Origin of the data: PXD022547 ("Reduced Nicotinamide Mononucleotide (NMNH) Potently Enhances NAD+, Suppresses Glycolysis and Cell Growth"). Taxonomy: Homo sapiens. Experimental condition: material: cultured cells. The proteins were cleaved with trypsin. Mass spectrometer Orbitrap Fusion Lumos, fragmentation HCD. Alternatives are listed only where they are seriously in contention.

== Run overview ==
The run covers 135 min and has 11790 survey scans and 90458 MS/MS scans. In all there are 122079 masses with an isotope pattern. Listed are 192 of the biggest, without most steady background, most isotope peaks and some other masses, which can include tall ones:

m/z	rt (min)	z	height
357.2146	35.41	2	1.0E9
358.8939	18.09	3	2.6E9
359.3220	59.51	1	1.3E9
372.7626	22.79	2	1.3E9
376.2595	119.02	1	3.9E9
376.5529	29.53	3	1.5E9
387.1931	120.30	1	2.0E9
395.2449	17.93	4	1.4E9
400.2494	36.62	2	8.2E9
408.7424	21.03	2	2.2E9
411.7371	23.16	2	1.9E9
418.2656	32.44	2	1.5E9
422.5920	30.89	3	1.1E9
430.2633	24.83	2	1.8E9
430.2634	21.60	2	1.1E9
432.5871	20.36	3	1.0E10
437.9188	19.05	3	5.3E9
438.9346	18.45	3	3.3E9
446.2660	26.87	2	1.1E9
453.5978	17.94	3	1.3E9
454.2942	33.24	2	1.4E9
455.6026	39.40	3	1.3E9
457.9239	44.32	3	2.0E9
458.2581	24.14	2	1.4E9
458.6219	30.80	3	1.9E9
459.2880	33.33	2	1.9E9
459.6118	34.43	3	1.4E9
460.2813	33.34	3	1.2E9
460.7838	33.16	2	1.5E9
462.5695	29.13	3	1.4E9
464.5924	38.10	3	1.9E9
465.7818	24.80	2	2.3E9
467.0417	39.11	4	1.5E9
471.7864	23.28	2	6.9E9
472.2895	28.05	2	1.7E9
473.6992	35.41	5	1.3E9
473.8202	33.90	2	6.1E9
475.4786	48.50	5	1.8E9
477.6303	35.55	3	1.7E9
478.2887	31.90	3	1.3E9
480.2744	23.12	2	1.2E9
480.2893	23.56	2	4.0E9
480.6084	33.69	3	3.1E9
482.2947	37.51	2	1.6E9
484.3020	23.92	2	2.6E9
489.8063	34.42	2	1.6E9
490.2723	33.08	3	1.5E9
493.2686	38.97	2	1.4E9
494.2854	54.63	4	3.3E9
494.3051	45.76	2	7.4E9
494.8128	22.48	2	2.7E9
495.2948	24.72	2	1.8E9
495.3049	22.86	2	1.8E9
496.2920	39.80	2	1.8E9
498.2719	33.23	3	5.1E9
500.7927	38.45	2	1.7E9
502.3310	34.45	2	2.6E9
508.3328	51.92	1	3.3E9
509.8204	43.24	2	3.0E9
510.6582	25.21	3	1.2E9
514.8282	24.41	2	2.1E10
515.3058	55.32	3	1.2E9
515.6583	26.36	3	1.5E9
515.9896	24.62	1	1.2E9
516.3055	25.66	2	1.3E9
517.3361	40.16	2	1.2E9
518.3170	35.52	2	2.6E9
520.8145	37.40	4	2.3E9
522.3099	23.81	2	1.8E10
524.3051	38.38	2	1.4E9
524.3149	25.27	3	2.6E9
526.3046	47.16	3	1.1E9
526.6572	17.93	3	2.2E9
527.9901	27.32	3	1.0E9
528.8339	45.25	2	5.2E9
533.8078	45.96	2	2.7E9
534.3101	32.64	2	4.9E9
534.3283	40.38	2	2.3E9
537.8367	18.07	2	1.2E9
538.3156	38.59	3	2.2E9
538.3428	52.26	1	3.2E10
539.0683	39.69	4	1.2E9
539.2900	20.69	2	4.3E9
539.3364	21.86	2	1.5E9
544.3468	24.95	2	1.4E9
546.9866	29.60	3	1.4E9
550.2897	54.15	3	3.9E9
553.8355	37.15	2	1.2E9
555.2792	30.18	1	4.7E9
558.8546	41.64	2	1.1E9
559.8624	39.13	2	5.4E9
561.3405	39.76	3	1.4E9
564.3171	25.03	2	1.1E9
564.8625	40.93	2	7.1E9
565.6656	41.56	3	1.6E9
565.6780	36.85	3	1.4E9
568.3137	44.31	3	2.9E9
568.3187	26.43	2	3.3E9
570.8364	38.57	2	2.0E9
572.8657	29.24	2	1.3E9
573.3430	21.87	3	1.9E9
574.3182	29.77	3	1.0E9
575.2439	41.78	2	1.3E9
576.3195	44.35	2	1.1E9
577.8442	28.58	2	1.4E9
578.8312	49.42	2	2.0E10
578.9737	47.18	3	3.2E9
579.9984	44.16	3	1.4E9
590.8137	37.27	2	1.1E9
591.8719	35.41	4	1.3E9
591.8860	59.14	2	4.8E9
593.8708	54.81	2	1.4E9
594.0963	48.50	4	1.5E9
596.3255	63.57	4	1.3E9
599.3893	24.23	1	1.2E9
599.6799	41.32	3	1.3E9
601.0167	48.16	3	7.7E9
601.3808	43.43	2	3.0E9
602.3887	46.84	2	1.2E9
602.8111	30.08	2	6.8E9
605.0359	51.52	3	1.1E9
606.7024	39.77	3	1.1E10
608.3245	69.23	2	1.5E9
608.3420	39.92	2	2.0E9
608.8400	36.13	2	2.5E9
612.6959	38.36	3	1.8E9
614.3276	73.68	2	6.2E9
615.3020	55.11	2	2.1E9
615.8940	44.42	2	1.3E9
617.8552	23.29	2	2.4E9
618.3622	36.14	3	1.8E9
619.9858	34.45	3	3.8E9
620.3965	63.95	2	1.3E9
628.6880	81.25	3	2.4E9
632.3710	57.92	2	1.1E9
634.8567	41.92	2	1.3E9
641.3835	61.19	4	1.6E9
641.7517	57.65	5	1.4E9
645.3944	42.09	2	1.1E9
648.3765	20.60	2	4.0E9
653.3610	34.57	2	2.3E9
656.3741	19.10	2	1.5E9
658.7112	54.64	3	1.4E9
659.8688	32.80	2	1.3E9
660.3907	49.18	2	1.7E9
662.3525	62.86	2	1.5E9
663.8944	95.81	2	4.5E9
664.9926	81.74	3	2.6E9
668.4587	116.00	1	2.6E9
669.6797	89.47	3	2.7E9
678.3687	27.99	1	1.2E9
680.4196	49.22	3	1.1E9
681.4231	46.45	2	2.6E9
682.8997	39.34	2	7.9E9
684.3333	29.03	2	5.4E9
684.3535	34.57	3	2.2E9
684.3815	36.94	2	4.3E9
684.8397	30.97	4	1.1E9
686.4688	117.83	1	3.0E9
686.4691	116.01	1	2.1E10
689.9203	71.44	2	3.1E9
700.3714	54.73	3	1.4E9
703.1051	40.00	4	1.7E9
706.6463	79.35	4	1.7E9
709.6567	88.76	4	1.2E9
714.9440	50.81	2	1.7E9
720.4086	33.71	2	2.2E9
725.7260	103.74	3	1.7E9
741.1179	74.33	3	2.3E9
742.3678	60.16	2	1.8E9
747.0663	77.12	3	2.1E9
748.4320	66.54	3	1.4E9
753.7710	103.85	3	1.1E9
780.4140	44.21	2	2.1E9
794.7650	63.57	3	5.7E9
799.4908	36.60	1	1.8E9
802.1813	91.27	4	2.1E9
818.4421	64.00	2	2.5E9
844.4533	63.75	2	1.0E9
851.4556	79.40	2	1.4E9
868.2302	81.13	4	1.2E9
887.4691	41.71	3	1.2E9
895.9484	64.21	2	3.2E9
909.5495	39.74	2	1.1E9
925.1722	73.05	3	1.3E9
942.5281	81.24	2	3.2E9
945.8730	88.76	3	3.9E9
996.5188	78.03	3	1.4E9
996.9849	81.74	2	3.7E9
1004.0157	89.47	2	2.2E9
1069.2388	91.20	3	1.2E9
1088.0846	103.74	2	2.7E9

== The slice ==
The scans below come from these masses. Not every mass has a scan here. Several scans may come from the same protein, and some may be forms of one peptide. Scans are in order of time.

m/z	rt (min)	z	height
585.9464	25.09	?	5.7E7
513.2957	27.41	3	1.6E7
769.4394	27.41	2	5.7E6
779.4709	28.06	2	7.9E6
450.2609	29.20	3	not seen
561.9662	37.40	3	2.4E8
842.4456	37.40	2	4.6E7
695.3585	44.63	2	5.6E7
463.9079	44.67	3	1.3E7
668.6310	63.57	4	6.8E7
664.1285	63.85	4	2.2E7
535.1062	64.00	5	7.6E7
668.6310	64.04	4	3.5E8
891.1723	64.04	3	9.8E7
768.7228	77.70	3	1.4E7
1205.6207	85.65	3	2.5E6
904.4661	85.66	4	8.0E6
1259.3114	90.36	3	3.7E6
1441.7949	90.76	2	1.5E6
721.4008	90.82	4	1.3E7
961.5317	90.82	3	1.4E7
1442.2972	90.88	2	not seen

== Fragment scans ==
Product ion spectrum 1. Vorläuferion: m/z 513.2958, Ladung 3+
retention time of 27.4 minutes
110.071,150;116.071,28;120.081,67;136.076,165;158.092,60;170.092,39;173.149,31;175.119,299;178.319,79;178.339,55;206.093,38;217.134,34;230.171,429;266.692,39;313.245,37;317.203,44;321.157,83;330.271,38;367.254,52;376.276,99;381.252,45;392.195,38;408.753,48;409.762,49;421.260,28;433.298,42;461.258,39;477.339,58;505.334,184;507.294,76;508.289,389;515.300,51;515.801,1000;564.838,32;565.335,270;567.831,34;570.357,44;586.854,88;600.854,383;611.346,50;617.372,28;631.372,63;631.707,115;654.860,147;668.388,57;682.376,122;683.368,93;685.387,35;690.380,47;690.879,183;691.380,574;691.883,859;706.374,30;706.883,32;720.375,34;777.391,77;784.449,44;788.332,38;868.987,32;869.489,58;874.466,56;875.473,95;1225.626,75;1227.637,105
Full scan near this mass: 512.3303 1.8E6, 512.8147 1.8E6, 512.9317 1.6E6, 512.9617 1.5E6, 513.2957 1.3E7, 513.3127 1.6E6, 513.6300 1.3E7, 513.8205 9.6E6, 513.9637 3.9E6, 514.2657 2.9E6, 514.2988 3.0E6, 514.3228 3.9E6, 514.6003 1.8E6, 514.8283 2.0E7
Annotation: {"175.119": "y1", "508.289": "y4", "720.375": "y6", "777.391": "y7", "567.831": "y8²⁺", "611.346": "y9²⁺", "317.203": "b1", "381.252": "b3²⁺", "409.762": "b4²⁺", "515.801": "b6²⁺", "565.335": "b7²⁺", "600.854": "b8²⁺", "158.092": "y1-NH3", "321.157": "y2-NH3", "392.195": "y3-NH3", "507.294": "precursor-H2O³⁺", "136.076": "imm. Y", "230.171": "intact tag"}
Call: [+229.1629]-SSK[+229.1629]GPDVAYR - 0.99
From: Collagen alpha-1(V) chain (COL5A1, P20908)

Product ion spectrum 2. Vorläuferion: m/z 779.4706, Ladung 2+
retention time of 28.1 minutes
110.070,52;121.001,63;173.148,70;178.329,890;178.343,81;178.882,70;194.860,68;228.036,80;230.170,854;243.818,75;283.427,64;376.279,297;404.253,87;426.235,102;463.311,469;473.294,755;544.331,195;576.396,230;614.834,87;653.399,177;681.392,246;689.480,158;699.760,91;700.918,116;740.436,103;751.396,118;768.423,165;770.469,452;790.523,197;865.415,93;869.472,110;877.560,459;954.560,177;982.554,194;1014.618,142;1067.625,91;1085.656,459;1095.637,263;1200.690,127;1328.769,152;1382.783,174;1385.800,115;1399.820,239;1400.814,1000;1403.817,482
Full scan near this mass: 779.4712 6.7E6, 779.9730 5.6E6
Annotation: {"376.279": "y1", "463.311": "y2", "576.396": "y3", "689.480": "y4", "790.523": "y5", "877.560": "y6", "1014.618": "y7", "1085.656": "y8", "1200.690": "y9", "473.294": "b2", "544.331": "b3", "681.392": "b4", "768.423": "b5", "869.472": "b6", "982.554": "b7", "1095.637": "b8", "751.396": "b5-NH3", "426.235": "b6-H2O²⁺", "653.399": "a4", "954.560": "a7", "770.469": "precursor-H2O²⁺", "110.070": "imm. H", "230.170": "intact tag"}
Call: K[+229.1629]DAHSTLLSK[+229.1629] - 0.80 or [+229.1629]-KDAHSTLLSK[+229.1629] - 0.20
Localization is not certain.
From: Protein NipSnap homolog 1 (NIPSNAP1, Q9BPW8)

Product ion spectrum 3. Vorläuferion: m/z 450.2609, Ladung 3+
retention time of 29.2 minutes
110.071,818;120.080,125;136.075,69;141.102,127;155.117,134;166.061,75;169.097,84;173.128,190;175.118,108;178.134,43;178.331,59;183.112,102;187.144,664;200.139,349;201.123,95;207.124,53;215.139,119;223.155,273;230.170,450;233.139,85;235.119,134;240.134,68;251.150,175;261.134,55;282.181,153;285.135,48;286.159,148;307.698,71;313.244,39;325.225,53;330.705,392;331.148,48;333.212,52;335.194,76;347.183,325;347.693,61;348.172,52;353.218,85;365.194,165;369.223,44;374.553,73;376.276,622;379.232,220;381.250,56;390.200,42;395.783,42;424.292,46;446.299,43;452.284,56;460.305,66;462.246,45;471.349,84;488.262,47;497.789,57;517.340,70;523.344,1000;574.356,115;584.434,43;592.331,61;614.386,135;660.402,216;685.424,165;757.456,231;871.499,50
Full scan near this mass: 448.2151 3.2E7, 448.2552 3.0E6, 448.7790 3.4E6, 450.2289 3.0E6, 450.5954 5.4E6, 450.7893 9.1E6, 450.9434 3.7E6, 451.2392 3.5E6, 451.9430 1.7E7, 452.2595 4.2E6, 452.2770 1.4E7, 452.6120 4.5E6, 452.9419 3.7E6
Annotation: {"376.276": "y1", "523.344": "y2", "660.402": "y3", "330.705": "y3²⁺", "757.456": "y4", "379.232": "y4²⁺", "871.499": "y5", "374.553": "y7³⁺", "365.194": "b3", "347.183": "b3-H2O", "200.139": "a2", "207.124": "PH-CO internal", "223.155": "IH-CO internal", "235.119": "PH internal", "251.150": "IH internal", "285.135": "HF internal", "462.246": "HINP internal", "110.071": "imm. H", "120.080": "imm. F", "230.170": "intact tag"}
Call: NIHINPHFK[+229.1629] - 0.99
From: RNA-binding protein 33 (RBM33, Q96EV2)

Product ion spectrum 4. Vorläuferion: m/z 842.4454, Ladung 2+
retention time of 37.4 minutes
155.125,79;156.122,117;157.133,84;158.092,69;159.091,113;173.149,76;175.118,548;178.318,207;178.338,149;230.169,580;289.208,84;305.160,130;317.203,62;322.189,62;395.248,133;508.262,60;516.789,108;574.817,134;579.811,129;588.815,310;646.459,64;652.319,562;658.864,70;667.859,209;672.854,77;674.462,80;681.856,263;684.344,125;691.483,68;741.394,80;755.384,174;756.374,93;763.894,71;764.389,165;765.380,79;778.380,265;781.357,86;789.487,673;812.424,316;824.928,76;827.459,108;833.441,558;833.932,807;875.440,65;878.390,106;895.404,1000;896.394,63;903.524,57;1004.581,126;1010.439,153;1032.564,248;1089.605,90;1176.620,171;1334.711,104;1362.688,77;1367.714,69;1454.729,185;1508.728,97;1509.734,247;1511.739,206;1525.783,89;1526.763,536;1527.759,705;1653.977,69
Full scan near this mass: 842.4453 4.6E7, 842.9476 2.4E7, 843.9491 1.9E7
Annotation: {"175.118": "y1", "322.189": "y2", "508.262": "y3", "652.319": "y5", "781.357": "y6", "895.404": "y7", "1010.439": "y8", "1367.714": "y9", "684.344": "y9²⁺", "317.203": "b1", "674.462": "b2", "789.487": "b3", "903.524": "b4", "1032.564": "b5", "516.789": "b5²⁺", "1089.605": "b6", "1176.620": "b7", "588.815": "b7²⁺", "1362.688": "b8", "681.856": "b8²⁺", "755.384": "b9²⁺", "158.092": "y1-NH3", "305.160": "y2-NH3", "878.390": "y7-NH3", "579.811": "b7-H2O²⁺", "672.854": "b8-H2O²⁺", "289.208": "a1", "646.459": "a2", "1004.581": "a5", "1334.711": "a8", "833.441": "precursor-H2O²⁺", "833.932": "precursor-NH3²⁺", "159.091": "imm. W", "230.169": "intact tag"}
Call: [+229.1629]-SK[+229.1629]DNEGSWFR - 0.99
From: Protein NipSnap homolog 1 (NIPSNAP1, Q9BPW8)

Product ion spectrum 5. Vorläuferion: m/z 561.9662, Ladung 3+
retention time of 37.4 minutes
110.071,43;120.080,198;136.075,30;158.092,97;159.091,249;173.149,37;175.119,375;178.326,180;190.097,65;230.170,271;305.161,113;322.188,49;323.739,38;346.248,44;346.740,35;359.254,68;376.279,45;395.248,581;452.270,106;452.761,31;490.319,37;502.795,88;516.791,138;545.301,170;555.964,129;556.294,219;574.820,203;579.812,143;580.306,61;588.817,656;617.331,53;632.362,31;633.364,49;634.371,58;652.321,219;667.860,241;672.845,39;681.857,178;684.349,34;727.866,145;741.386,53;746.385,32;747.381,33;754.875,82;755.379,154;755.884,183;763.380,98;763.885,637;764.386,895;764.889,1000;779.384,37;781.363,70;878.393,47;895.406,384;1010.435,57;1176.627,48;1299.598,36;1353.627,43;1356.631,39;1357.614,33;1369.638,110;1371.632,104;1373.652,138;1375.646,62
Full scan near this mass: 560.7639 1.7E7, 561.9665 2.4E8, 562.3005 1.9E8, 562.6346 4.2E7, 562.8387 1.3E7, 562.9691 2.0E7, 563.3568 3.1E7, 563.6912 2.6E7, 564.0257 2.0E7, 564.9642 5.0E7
Same neutral mass as scan 4, at another charge and at about the same time. Recurring here: that scan's b8²⁺, y1, y2, y5, y6, y7, y8 and y9²⁺.
Annotation: {"175.119": "y1", "322.188": "y2", "652.321": "y5", "781.363": "y6", "895.406": "y7", "1010.435": "y8", "684.349": "y9²⁺", "395.248": "b3²⁺", "452.270": "b4²⁺", "516.791": "b5²⁺", "545.301": "b6²⁺", "1176.627": "b7", "588.817": "b7²⁺", "681.857": "b8²⁺", "158.092": "y1-NH3", "305.161": "y2-NH3", "579.812": "b7-H2O²⁺", "580.306": "b7-NH3²⁺", "672.845": "b8-H2O²⁺", "746.385": "b9-H2O²⁺", "555.964": "precursor-H2O³⁺", "556.294": "precursor-NH3³⁺", "120.080": "imm. F", "159.091": "imm. W", "230.170": "intact tag"}
Call: [+229.1629]-SK[+229.1629]DNEGSWFR - 0.99
From: Protein NipSnap homolog 1 (NIPSNAP1, Q9BPW8)

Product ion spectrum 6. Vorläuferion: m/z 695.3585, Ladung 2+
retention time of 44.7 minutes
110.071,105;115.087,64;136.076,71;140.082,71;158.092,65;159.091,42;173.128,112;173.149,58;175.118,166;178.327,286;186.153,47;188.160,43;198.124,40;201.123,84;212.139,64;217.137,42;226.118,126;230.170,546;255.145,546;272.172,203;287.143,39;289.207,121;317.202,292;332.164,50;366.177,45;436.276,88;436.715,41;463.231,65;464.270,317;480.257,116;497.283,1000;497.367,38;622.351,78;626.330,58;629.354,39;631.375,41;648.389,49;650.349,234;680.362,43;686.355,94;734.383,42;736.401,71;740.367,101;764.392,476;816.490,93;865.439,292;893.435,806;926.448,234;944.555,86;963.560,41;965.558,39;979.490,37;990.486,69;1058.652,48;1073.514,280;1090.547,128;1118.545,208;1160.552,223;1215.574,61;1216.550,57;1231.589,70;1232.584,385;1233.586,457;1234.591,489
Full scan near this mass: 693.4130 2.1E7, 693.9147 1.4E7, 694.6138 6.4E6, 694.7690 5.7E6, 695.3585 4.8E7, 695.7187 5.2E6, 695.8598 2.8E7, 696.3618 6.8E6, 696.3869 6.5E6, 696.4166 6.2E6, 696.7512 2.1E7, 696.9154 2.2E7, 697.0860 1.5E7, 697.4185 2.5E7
Annotation: {"175.118": "y1", "272.172": "y2", "497.283": "y4", "626.330": "y5", "740.367": "y6", "926.448": "y7", "1073.514": "y8", "317.202": "b1", "464.270": "b2", "650.349": "b3", "764.392": "b4", "893.435": "b5", "990.486": "b6", "1118.545": "b7", "158.092": "y1-NH3", "255.145": "y2-NH3", "480.257": "y4-NH3", "289.207": "a1", "436.276": "a2", "622.351": "a3", "736.401": "a4", "865.439": "a5", "1090.547": "a7", "686.355": "precursor-H2O²⁺", "198.124": "PQ-CO internal", "226.118": "PQ internal", "159.091": "imm. W", "230.170": "intact tag"}
Call: [+229.1629]-SFWNEPQPR - 0.99
From: Protein NipSnap homolog 1 (NIPSNAP1, Q9BPW8)

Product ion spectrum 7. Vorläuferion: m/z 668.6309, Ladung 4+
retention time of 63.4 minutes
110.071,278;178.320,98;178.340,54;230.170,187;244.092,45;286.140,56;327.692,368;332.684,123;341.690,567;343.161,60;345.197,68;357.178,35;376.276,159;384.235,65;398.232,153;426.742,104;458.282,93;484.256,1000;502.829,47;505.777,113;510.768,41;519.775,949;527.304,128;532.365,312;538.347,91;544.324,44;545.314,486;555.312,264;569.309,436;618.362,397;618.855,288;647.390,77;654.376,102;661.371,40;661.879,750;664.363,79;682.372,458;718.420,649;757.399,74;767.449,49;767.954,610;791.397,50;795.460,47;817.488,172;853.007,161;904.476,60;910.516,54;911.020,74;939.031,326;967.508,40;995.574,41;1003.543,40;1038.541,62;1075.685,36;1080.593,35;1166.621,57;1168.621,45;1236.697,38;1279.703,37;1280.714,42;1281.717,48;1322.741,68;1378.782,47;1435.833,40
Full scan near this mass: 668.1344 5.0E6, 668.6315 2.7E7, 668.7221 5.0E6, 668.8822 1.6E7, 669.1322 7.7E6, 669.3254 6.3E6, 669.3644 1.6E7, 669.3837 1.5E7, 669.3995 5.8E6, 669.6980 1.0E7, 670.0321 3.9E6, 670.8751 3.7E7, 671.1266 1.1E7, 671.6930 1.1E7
Annotation: {"376.276": "y1", "532.365": "y3", "647.390": "y4", "502.829": "y5²⁺", "1075.685": "y6", "538.347": "y6²⁺", "618.362": "y7²⁺", "1322.741": "y8", "661.879": "y8²⁺", "1435.833": "y9", "718.420": "y9²⁺", "767.954": "y10²⁺", "817.488": "y11²⁺", "853.007": "y12²⁺", "910.516": "y13²⁺", "939.031": "y14²⁺", "995.574": "y15²⁺", "345.197": "b1", "458.282": "b2", "545.314": "b3", "682.372": "b4", "341.690": "b4²⁺", "795.460": "b5", "398.232": "b5²⁺", "426.742": "b6²⁺", "967.508": "b7", "484.256": "b7²⁺", "1038.541": "b8", "519.775": "b8²⁺", "569.309": "b9²⁺", "527.304": "b3-H2O", "332.684": "b4-H2O²⁺", "510.768": "b8-H2O²⁺", "654.376": "a4", "244.092": "GDA internal", "286.140": "IGD internal", "343.161": "GDAV internal", "357.178": "IGDA internal", "110.071": "imm. H", "230.170": "intact tag", "911.020": "y13²⁺ iso1"}
Call: [+229.1629]-DLSHIGDAVVISC[+57.0215]AK[+229.1629]DGVK[+229.1629] - 0.99
From: Proliferating cell nuclear antigen (PCNA, P12004)

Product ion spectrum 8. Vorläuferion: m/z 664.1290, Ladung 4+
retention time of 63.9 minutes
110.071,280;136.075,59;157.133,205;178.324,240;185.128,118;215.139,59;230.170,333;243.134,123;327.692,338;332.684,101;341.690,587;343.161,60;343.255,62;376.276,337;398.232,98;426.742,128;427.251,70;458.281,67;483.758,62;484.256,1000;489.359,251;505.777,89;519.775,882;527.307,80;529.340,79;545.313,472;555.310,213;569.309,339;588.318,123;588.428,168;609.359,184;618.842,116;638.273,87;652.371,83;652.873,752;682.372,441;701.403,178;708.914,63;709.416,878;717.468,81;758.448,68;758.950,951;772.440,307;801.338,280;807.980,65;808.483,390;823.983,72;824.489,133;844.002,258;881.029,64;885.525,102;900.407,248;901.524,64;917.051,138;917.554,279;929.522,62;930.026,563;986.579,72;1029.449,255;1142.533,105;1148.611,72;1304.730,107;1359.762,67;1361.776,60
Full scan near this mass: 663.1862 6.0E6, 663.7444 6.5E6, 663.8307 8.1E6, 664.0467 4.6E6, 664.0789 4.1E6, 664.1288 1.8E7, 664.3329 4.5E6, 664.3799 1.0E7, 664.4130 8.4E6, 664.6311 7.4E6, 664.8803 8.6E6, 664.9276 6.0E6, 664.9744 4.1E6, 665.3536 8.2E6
Against scan 7, this peptide measures about 18.01 Da lighter. Recurring here: that scan's b4, b4²⁺, b5²⁺, b6²⁺, b7²⁺, b8²⁺, b9²⁺ and y1. Shifted by that mass, divided by the ion's charge: scan 7's y6²⁺ to 529.340, y7²⁺ to 609.359, y8 to 1304.730, y8²⁺ to 652.873, y9²⁺ to 709.416.
Annotation: {"376.276": "y1", "529.340": "y6²⁺", "609.359": "y7²⁺", "1304.730": "y8", "652.873": "y8²⁺", "709.416": "y9²⁺", "758.950": "y10²⁺", "808.483": "y11²⁺", "844.002": "y12²⁺", "901.524": "y13²⁺", "930.026": "y14²⁺", "458.281": "b2", "545.313": "b3", "682.372": "b4", "341.690": "b4²⁺", "398.232": "b5²⁺", "426.742": "b6²⁺", "484.256": "b7²⁺", "519.775": "b8²⁺", "569.309": "b9²⁺", "618.842": "b10²⁺", "527.307": "b3-H2O", "332.684": "b4-H2O²⁺", "343.161": "GDAV internal", "110.071": "imm. H", "230.170": "intact tag"}
Call: [+229.1629]-DLSHIGDAVVISC[+57.0215]AK[+229.1629]D[-18.0106]GVK[+229.1629] - 0.85 or other - 0.15
From: Proliferating cell nuclear antigen (PCNA, P12004)

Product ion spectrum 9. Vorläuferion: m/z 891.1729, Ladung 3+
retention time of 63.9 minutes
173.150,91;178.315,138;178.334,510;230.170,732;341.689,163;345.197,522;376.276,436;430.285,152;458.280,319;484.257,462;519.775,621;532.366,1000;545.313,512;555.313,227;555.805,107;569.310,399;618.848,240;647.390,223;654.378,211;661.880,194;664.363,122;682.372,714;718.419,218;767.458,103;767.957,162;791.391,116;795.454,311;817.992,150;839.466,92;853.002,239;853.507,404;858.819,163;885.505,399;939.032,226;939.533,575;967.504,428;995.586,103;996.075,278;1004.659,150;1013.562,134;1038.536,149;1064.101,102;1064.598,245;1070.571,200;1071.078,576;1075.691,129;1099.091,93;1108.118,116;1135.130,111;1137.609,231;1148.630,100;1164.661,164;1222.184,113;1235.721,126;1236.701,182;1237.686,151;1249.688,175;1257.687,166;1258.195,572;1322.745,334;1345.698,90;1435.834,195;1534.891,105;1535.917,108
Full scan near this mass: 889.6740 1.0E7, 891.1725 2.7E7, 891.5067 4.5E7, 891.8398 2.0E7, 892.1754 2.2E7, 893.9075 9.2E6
Same neutral mass as scan 7, in a different charge state. Recurring here: scan 7's y8, y8²⁺, y9, y9²⁺, y10²⁺, y12²⁺, y14²⁺ and y15²⁺.
Annotation: {"376.276": "y1", "532.366": "y3", "647.390": "y4", "1004.659": "y5", "1075.691": "y6", "1235.721": "y7", "1322.745": "y8", "661.880": "y8²⁺", "1435.834": "y9", "718.419": "y9²⁺", "1534.891": "y10", "767.957": "y10²⁺", "853.002": "y12²⁺", "939.032": "y14²⁺", "995.586": "y15²⁺", "1064.101": "y16²⁺", "345.197": "b1", "458.280": "b2", "545.313": "b3", "682.372": "b4", "341.689": "b4²⁺", "795.454": "b5", "967.504": "b7", "484.257": "b7²⁺", "1038.536": "b8", "519.775": "b8²⁺", "1137.609": "b9", "569.310": "b9²⁺", "1236.701": "b10", "618.848": "b10²⁺", "1070.571": "b16²⁺", "1099.091": "b17²⁺", "1148.630": "b18²⁺", "664.363": "b4-H2O", "430.285": "a2", "654.378": "a4", "767.458": "a5", "885.505": "precursor-NH3³⁺", "230.170": "intact tag", "853.507": "y12²⁺ iso1", "1064.598": "y16²⁺ iso1"}
Call: [+229.1629]-DLSHIGDAVVISC[+57.0215]AK[+229.1629]DGVK[+229.1629] - 0.99
From: Proliferating cell nuclear antigen (PCNA, P12004)

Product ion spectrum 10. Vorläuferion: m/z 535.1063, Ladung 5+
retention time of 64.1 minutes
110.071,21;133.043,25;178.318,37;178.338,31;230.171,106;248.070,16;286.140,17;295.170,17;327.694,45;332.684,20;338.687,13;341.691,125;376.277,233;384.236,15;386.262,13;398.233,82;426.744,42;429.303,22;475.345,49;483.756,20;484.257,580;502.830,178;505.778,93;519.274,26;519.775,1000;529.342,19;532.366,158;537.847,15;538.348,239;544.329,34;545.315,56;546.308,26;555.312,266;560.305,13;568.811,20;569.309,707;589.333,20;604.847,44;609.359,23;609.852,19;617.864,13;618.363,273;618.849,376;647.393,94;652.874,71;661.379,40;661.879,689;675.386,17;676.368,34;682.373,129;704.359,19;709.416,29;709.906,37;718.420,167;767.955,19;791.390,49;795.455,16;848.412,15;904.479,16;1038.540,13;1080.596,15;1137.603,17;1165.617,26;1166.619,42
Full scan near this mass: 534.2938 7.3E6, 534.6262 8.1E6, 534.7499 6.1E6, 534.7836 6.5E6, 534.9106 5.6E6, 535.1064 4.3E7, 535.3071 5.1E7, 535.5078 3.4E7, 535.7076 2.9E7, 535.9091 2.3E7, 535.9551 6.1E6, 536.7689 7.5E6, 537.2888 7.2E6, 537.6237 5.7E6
Same neutral mass as scan 7, in a different charge state. Recurring here: that scan's y3, y4, y5²⁺, y6²⁺, y7²⁺, y8²⁺, y9²⁺ and y10²⁺.
Annotation: {"376.277": "y1", "475.345": "y2", "532.366": "y3", "647.393": "y4", "502.830": "y5²⁺", "538.348": "y6²⁺", "618.363": "y7²⁺", "661.879": "y8²⁺", "718.420": "y9²⁺", "767.955": "y10²⁺", "545.315": "b3", "682.373": "b4", "341.691": "b4²⁺", "795.455": "b5", "398.233": "b5²⁺", "426.744": "b6²⁺", "484.257": "b7²⁺", "1038.540": "b8", "519.775": "b8²⁺", "1137.603": "b9", "569.309": "b9²⁺", "618.849": "b10²⁺", "675.386": "b11²⁺", "529.342": "y6-H2O²⁺", "609.359": "y7-H2O²⁺", "609.852": "y7-NH3²⁺", "652.874": "y8-H2O²⁺", "709.416": "y9-H2O²⁺", "332.684": "b4-H2O²⁺", "560.305": "b9-H2O²⁺", "248.070": "SC[+57.0215] internal", "286.140": "IGD internal", "429.303": "AK[+229.1629] internal", "544.329": "AK[+229.1629]D internal", "589.333": "C[+57.0215]AK[+229.1629] internal", "676.368": "SC[+57.0215]AK[+229.1629] internal", "704.359": "C[+57.0215]AK[+229.1629]D internal", "110.071": "imm. H", "133.043": "imm. C(cam)", "230.171": "intact tag"}
Call: [+229.1629]-DLSHIGDAVVISC[+57.0215]AK[+229.1629]DGVK[+229.1629] - 0.99
From: Proliferating cell nuclear antigen (PCNA, P12004)

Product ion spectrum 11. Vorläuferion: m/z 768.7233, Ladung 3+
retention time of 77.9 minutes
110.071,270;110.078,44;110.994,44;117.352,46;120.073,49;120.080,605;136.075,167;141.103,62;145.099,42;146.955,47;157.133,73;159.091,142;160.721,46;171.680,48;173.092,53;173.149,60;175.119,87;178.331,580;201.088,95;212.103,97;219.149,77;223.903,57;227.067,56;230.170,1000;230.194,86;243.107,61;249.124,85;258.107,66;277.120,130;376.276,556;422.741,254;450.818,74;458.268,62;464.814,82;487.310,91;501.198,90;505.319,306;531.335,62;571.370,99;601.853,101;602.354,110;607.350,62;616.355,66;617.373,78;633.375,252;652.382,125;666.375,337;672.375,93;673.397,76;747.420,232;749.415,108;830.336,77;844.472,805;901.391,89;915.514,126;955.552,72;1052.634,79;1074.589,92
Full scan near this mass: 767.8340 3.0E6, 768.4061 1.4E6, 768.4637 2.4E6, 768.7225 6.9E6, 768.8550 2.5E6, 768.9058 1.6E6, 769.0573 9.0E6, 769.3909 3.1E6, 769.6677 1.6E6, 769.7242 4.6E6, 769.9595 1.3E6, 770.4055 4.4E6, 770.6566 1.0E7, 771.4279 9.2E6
Annotation: {"376.276": "y1", "505.319": "y2", "633.375": "y3", "747.420": "y4", "844.472": "y5", "422.741": "y5²⁺", "915.514": "y6", "201.088": "b2", "501.198": "b5", "901.391": "b9", "487.310": "y2-H2O", "616.355": "y3-NH3", "173.092": "a2", "212.103": "PN internal", "243.107": "NQ internal", "249.124": "FE-CO internal", "258.107": "QE internal", "277.120": "FE internal", "120.080": "imm. F", "230.170": "intact tag"}
Call: AEDNADTLALVFEAPNQEK[+229.1629] - 0.99
From: Proliferating cell nuclear antigen (PCNA, P12004)

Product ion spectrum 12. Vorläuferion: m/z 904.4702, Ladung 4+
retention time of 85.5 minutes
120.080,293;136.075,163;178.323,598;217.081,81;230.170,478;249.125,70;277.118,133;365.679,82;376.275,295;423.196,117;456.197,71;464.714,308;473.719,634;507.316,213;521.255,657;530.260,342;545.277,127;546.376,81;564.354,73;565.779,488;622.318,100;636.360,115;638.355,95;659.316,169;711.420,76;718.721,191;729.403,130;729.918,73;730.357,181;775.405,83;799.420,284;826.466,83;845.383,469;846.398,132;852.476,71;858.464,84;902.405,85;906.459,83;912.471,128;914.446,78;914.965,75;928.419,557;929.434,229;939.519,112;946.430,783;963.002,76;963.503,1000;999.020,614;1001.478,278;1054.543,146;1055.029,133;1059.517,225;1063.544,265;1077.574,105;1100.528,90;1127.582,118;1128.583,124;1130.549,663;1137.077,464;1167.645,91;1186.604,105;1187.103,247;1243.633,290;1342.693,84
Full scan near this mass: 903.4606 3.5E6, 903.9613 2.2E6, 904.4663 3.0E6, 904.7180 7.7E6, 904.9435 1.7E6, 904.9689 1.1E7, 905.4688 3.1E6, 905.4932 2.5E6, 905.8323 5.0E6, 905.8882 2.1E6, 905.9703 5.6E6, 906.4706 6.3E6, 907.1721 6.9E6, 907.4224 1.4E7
Annotation: {"376.275": "y1", "507.316": "y2", "636.360": "y3", "799.420": "y4", "914.446": "y5", "1001.478": "y6", "729.403": "y8²⁺", "963.503": "y12²⁺", "999.020": "y13²⁺", "1063.544": "y14²⁺", "1137.077": "y15²⁺", "1186.604": "y16²⁺", "545.277": "b3", "659.316": "b4", "730.357": "b5", "845.383": "b6", "946.430": "b7", "1059.517": "b8", "1130.549": "b9", "1243.633": "b10", "1342.693": "b11", "906.459": "y11-NH3²⁺", "1054.543": "y14-H2O²⁺", "1055.029": "y14-NH3²⁺", "928.419": "b7-H2O", "217.081": "DT internal", "249.125": "FE-CO internal", "277.118": "FE internal", "120.080": "imm. F", "136.075": "imm. Y", "230.170": "intact tag", "1187.103": "y16²⁺ iso1"}
Call: [+229.1629]-AEDNADTLALVFEAPNQEK[+229.1629]VSDYEMK[+229.1629] - 0.99
From: Proliferating cell nuclear antigen (PCNA, P12004)

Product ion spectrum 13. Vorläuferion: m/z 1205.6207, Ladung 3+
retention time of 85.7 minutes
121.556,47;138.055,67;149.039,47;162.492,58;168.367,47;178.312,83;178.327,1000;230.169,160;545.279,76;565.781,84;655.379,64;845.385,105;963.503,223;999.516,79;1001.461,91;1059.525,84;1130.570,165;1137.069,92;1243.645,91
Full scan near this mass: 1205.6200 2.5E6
Same neutral mass as scan 12, in a different charge state and at about the same time. Recurring here: scan 12's b3, b6, b8, b9, b10, y12²⁺ and y15²⁺.
Annotation: {"963.503": "y12²⁺", "1137.069": "y15²⁺", "545.279": "b3", "845.385": "b6", "1059.525": "b8", "1130.570": "b9", "1243.645": "b10", "230.169": "intact tag"}
Call: [+229.1629]-AEDNADTLALVFEAPNQEK[+229.1629]VSDYEMK[+229.1629] - 0.90
From: Proliferating cell nuclear antigen (PCNA, P12004)

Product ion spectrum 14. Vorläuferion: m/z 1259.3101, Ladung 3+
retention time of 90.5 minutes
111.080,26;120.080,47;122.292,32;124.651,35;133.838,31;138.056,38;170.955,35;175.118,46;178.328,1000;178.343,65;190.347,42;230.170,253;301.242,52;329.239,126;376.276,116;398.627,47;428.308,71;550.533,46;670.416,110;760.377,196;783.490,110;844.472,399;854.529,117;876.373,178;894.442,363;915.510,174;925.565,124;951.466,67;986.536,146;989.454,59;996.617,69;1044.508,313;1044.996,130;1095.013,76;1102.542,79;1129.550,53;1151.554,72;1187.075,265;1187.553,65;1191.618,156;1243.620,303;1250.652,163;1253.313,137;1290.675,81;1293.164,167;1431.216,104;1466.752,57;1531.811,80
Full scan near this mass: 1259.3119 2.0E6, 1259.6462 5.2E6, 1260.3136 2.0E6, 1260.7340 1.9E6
Relative to scan 11, the neutral mass is about 1471.76 Da heavier. Shared peaks include scan 11's y1, y5 and y6.
Annotation: {"376.276": "y1", "844.472": "y5", "915.510": "y6", "1191.618": "y8", "1290.675": "y9", "876.373": "b6", "989.454": "b7", "1102.542": "b8", "894.442": "b14²⁺", "951.466": "b15²⁺", "1044.508": "b17²⁺", "1095.013": "b18²⁺", "1151.554": "b19²⁺", "1187.075": "b20²⁺", "1243.620": "b21²⁺", "1293.164": "b22²⁺", "1431.216": "b24²⁺", "1466.752": "b25²⁺", "1253.313": "precursor-H2O³⁺", "120.080": "imm. F", "230.170": "intact tag"}
Call: [+229.1629]-C[+57.0215]AGNEDIITLRAEDNADTLALVFEAPNQEK[+229.1629] - 0.90
From: Proliferating cell nuclear antigen (PCNA, P12004)
Apparently also in the isolation window: [+229.1629]-VVNQLAAAYEQDLLPGGC[+57.0215]TLR (2+, m/z 1259.17): y1 175.118, b2 428.308, y7 760.377, b5 783.490, b6 854.529, b7 925.565

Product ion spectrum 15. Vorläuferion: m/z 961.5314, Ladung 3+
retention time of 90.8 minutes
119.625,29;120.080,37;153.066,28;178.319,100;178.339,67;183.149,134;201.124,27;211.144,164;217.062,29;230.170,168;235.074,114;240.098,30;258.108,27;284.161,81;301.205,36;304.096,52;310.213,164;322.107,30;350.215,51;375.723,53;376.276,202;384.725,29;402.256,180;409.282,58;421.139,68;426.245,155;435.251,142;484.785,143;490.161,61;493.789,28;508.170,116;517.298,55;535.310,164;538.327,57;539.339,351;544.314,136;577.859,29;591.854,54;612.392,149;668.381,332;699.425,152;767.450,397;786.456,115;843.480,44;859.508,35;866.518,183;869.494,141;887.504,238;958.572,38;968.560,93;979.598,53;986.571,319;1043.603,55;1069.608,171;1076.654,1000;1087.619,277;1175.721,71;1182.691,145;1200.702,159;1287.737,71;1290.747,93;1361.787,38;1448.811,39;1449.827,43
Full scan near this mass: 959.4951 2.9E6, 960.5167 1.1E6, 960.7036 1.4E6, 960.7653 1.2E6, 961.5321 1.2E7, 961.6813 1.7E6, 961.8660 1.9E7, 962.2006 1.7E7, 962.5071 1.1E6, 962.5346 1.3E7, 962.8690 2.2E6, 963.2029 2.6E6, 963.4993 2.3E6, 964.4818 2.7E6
Annotation: {"376.276": "y1", "539.339": "y2", "668.381": "y3", "767.450": "y4", "866.518": "y5", "979.598": "y6", "1076.654": "y7", "1175.721": "y8", "1290.747": "y9", "1361.787": "y10", "1448.811": "y11", "301.205": "b1", "402.256": "b2", "612.392": "b4", "699.425": "b5", "786.456": "b6", "887.504": "b7", "986.571": "b8", "1087.619": "b9", "1200.702": "b10", "1287.737": "b11", "869.494": "b7-H2O", "968.560": "b8-H2O", "1069.608": "b9-H2O", "1182.691": "b10-H2O", "859.508": "a7", "958.572": "a8", "183.149": "PL-CO internal", "201.124": "LS internal", "211.144": "PL internal", "217.062": "SM[+15.9949]-H2O internal", "235.074": "SM[+15.9949] internal", "304.096": "SM[+15.9949]S-H2O internal", "310.213": "VPL internal", "322.107": "SM[+15.9949]S internal", "409.282": "VPLV internal", "421.139": "M[+15.9949]SAD internal", "538.327": "PLVVE internal", "230.170": "intact tag", "1449.827": "y11 iso1"}
Call: [+229.1629]-ATPLSSTVTLSM[+15.9949]SADVPLVVEYK[+229.1629] - 0.99
From: Proliferating cell nuclear antigen (PCNA, P12004)

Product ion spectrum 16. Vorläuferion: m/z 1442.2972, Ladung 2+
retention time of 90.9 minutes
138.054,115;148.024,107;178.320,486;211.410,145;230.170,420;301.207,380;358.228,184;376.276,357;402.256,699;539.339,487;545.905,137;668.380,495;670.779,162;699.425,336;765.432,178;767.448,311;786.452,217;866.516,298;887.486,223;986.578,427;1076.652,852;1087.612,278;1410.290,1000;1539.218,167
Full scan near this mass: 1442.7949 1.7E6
Annotation: {"376.276": "y1", "539.339": "y2", "668.380": "y3", "767.448": "y4", "866.516": "y5", "1076.652": "y7", "301.207": "b1", "402.256": "b2", "699.425": "b5", "786.452": "b6", "986.578": "b8", "1087.612": "b9", "230.170": "intact tag"}
Call: [+229.1629]-ATPLSSTVTLSM[+15.9949]SADVPLVVEYK[+229.1629] with an M+1 precursor - 0.99
From: Proliferating cell nuclear antigen (PCNA, P12004)

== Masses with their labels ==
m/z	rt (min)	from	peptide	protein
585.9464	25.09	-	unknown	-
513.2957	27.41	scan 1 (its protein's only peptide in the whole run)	[+229.1629]-SSK[+229.1629]GPDVAYR	COL5A1 (rests on one peptide)
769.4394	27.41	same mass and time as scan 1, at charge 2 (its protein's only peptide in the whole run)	[+229.1629]-SSK[+229.1629]GPDVAYR	COL5A1 (rests on one peptide)
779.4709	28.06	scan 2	K[+229.1629]DAHSTLLSK[+229.1629] (site uncertain)	NIPSNAP1
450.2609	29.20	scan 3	NIHINPHFK[+229.1629]	RBM33
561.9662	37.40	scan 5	[+229.1629]-SK[+229.1629]DNEGSWFR	NIPSNAP1
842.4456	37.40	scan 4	[+229.1629]-SK[+229.1629]DNEGSWFR	NIPSNAP1
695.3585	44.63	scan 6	[+229.1629]-SFWNEPQPR	NIPSNAP1
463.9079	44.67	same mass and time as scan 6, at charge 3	[+229.1629]-SFWNEPQPR	NIPSNAP1
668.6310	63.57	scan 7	[+229.1629]-DLSHIGDAVVISC[+57.0215]AK[+229.1629]DGVK[+229.1629]	PCNA
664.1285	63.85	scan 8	[+229.1629]-DLSHIGDAVVISC[+57.0215]AK[+229.1629]D[-18.0106]GVK[+229.1629]	PCNA
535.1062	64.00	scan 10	[+229.1629]-DLSHIGDAVVISC[+57.0215]AK[+229.1629]DGVK[+229.1629]	PCNA
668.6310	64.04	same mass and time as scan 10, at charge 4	[+229.1629]-DLSHIGDAVVISC[+57.0215]AK[+229.1629]DGVK[+229.1629]	PCNA
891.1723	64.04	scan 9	[+229.1629]-DLSHIGDAVVISC[+57.0215]AK[+229.1629]DGVK[+229.1629]	PCNA
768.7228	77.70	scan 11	AEDNADTLALVFEAPNQEK[+229.1629]	PCNA
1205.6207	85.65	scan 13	[+229.1629]-AEDNADTLALVFEAPNQEK[+229.1629]VSDYEMK[+229.1629]	PCNA
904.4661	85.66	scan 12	[+229.1629]-AEDNADTLALVFEAPNQEK[+229.1629]VSDYEMK[+229.1629]	PCNA
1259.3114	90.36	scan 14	[+229.1629]-C[+57.0215]AGNEDIITLRAEDNADTLALVFEAPNQEK[+229.1629]	PCNA
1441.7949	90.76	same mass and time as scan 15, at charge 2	[+229.1629]-ATPLSSTVTLSM[+15.9949]SADVPLVVEYK[+229.1629]	PCNA
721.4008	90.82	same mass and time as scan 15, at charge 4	[+229.1629]-ATPLSSTVTLSM[+15.9949]SADVPLVVEYK[+229.1629]	PCNA
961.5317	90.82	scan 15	[+229.1629]-ATPLSSTVTLSM[+15.9949]SADVPLVVEYK[+229.1629]	PCNA
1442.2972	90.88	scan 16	[+229.1629]-ATPLSSTVTLSM[+15.9949]SADVPLVVEYK[+229.1629] with an M+1 precursor	PCNA

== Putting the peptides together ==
- Scans 2, 4, 5 and 6: 3 peptides of Protein NipSnap homolog 1 (NIPSNAP1, Q9BPW8). These scans cover residues 36-45, 56-65 and 171-179 of its 284 residues.
- Scans 7, 8, 9, 10, 11, 12, 13, 14, 15 and 16: 5 peptides of Proliferating cell nuclear antigen (PCNA, P12004). These scans cover residues 81-117, 150-168 and 218-240 of its 261 residues.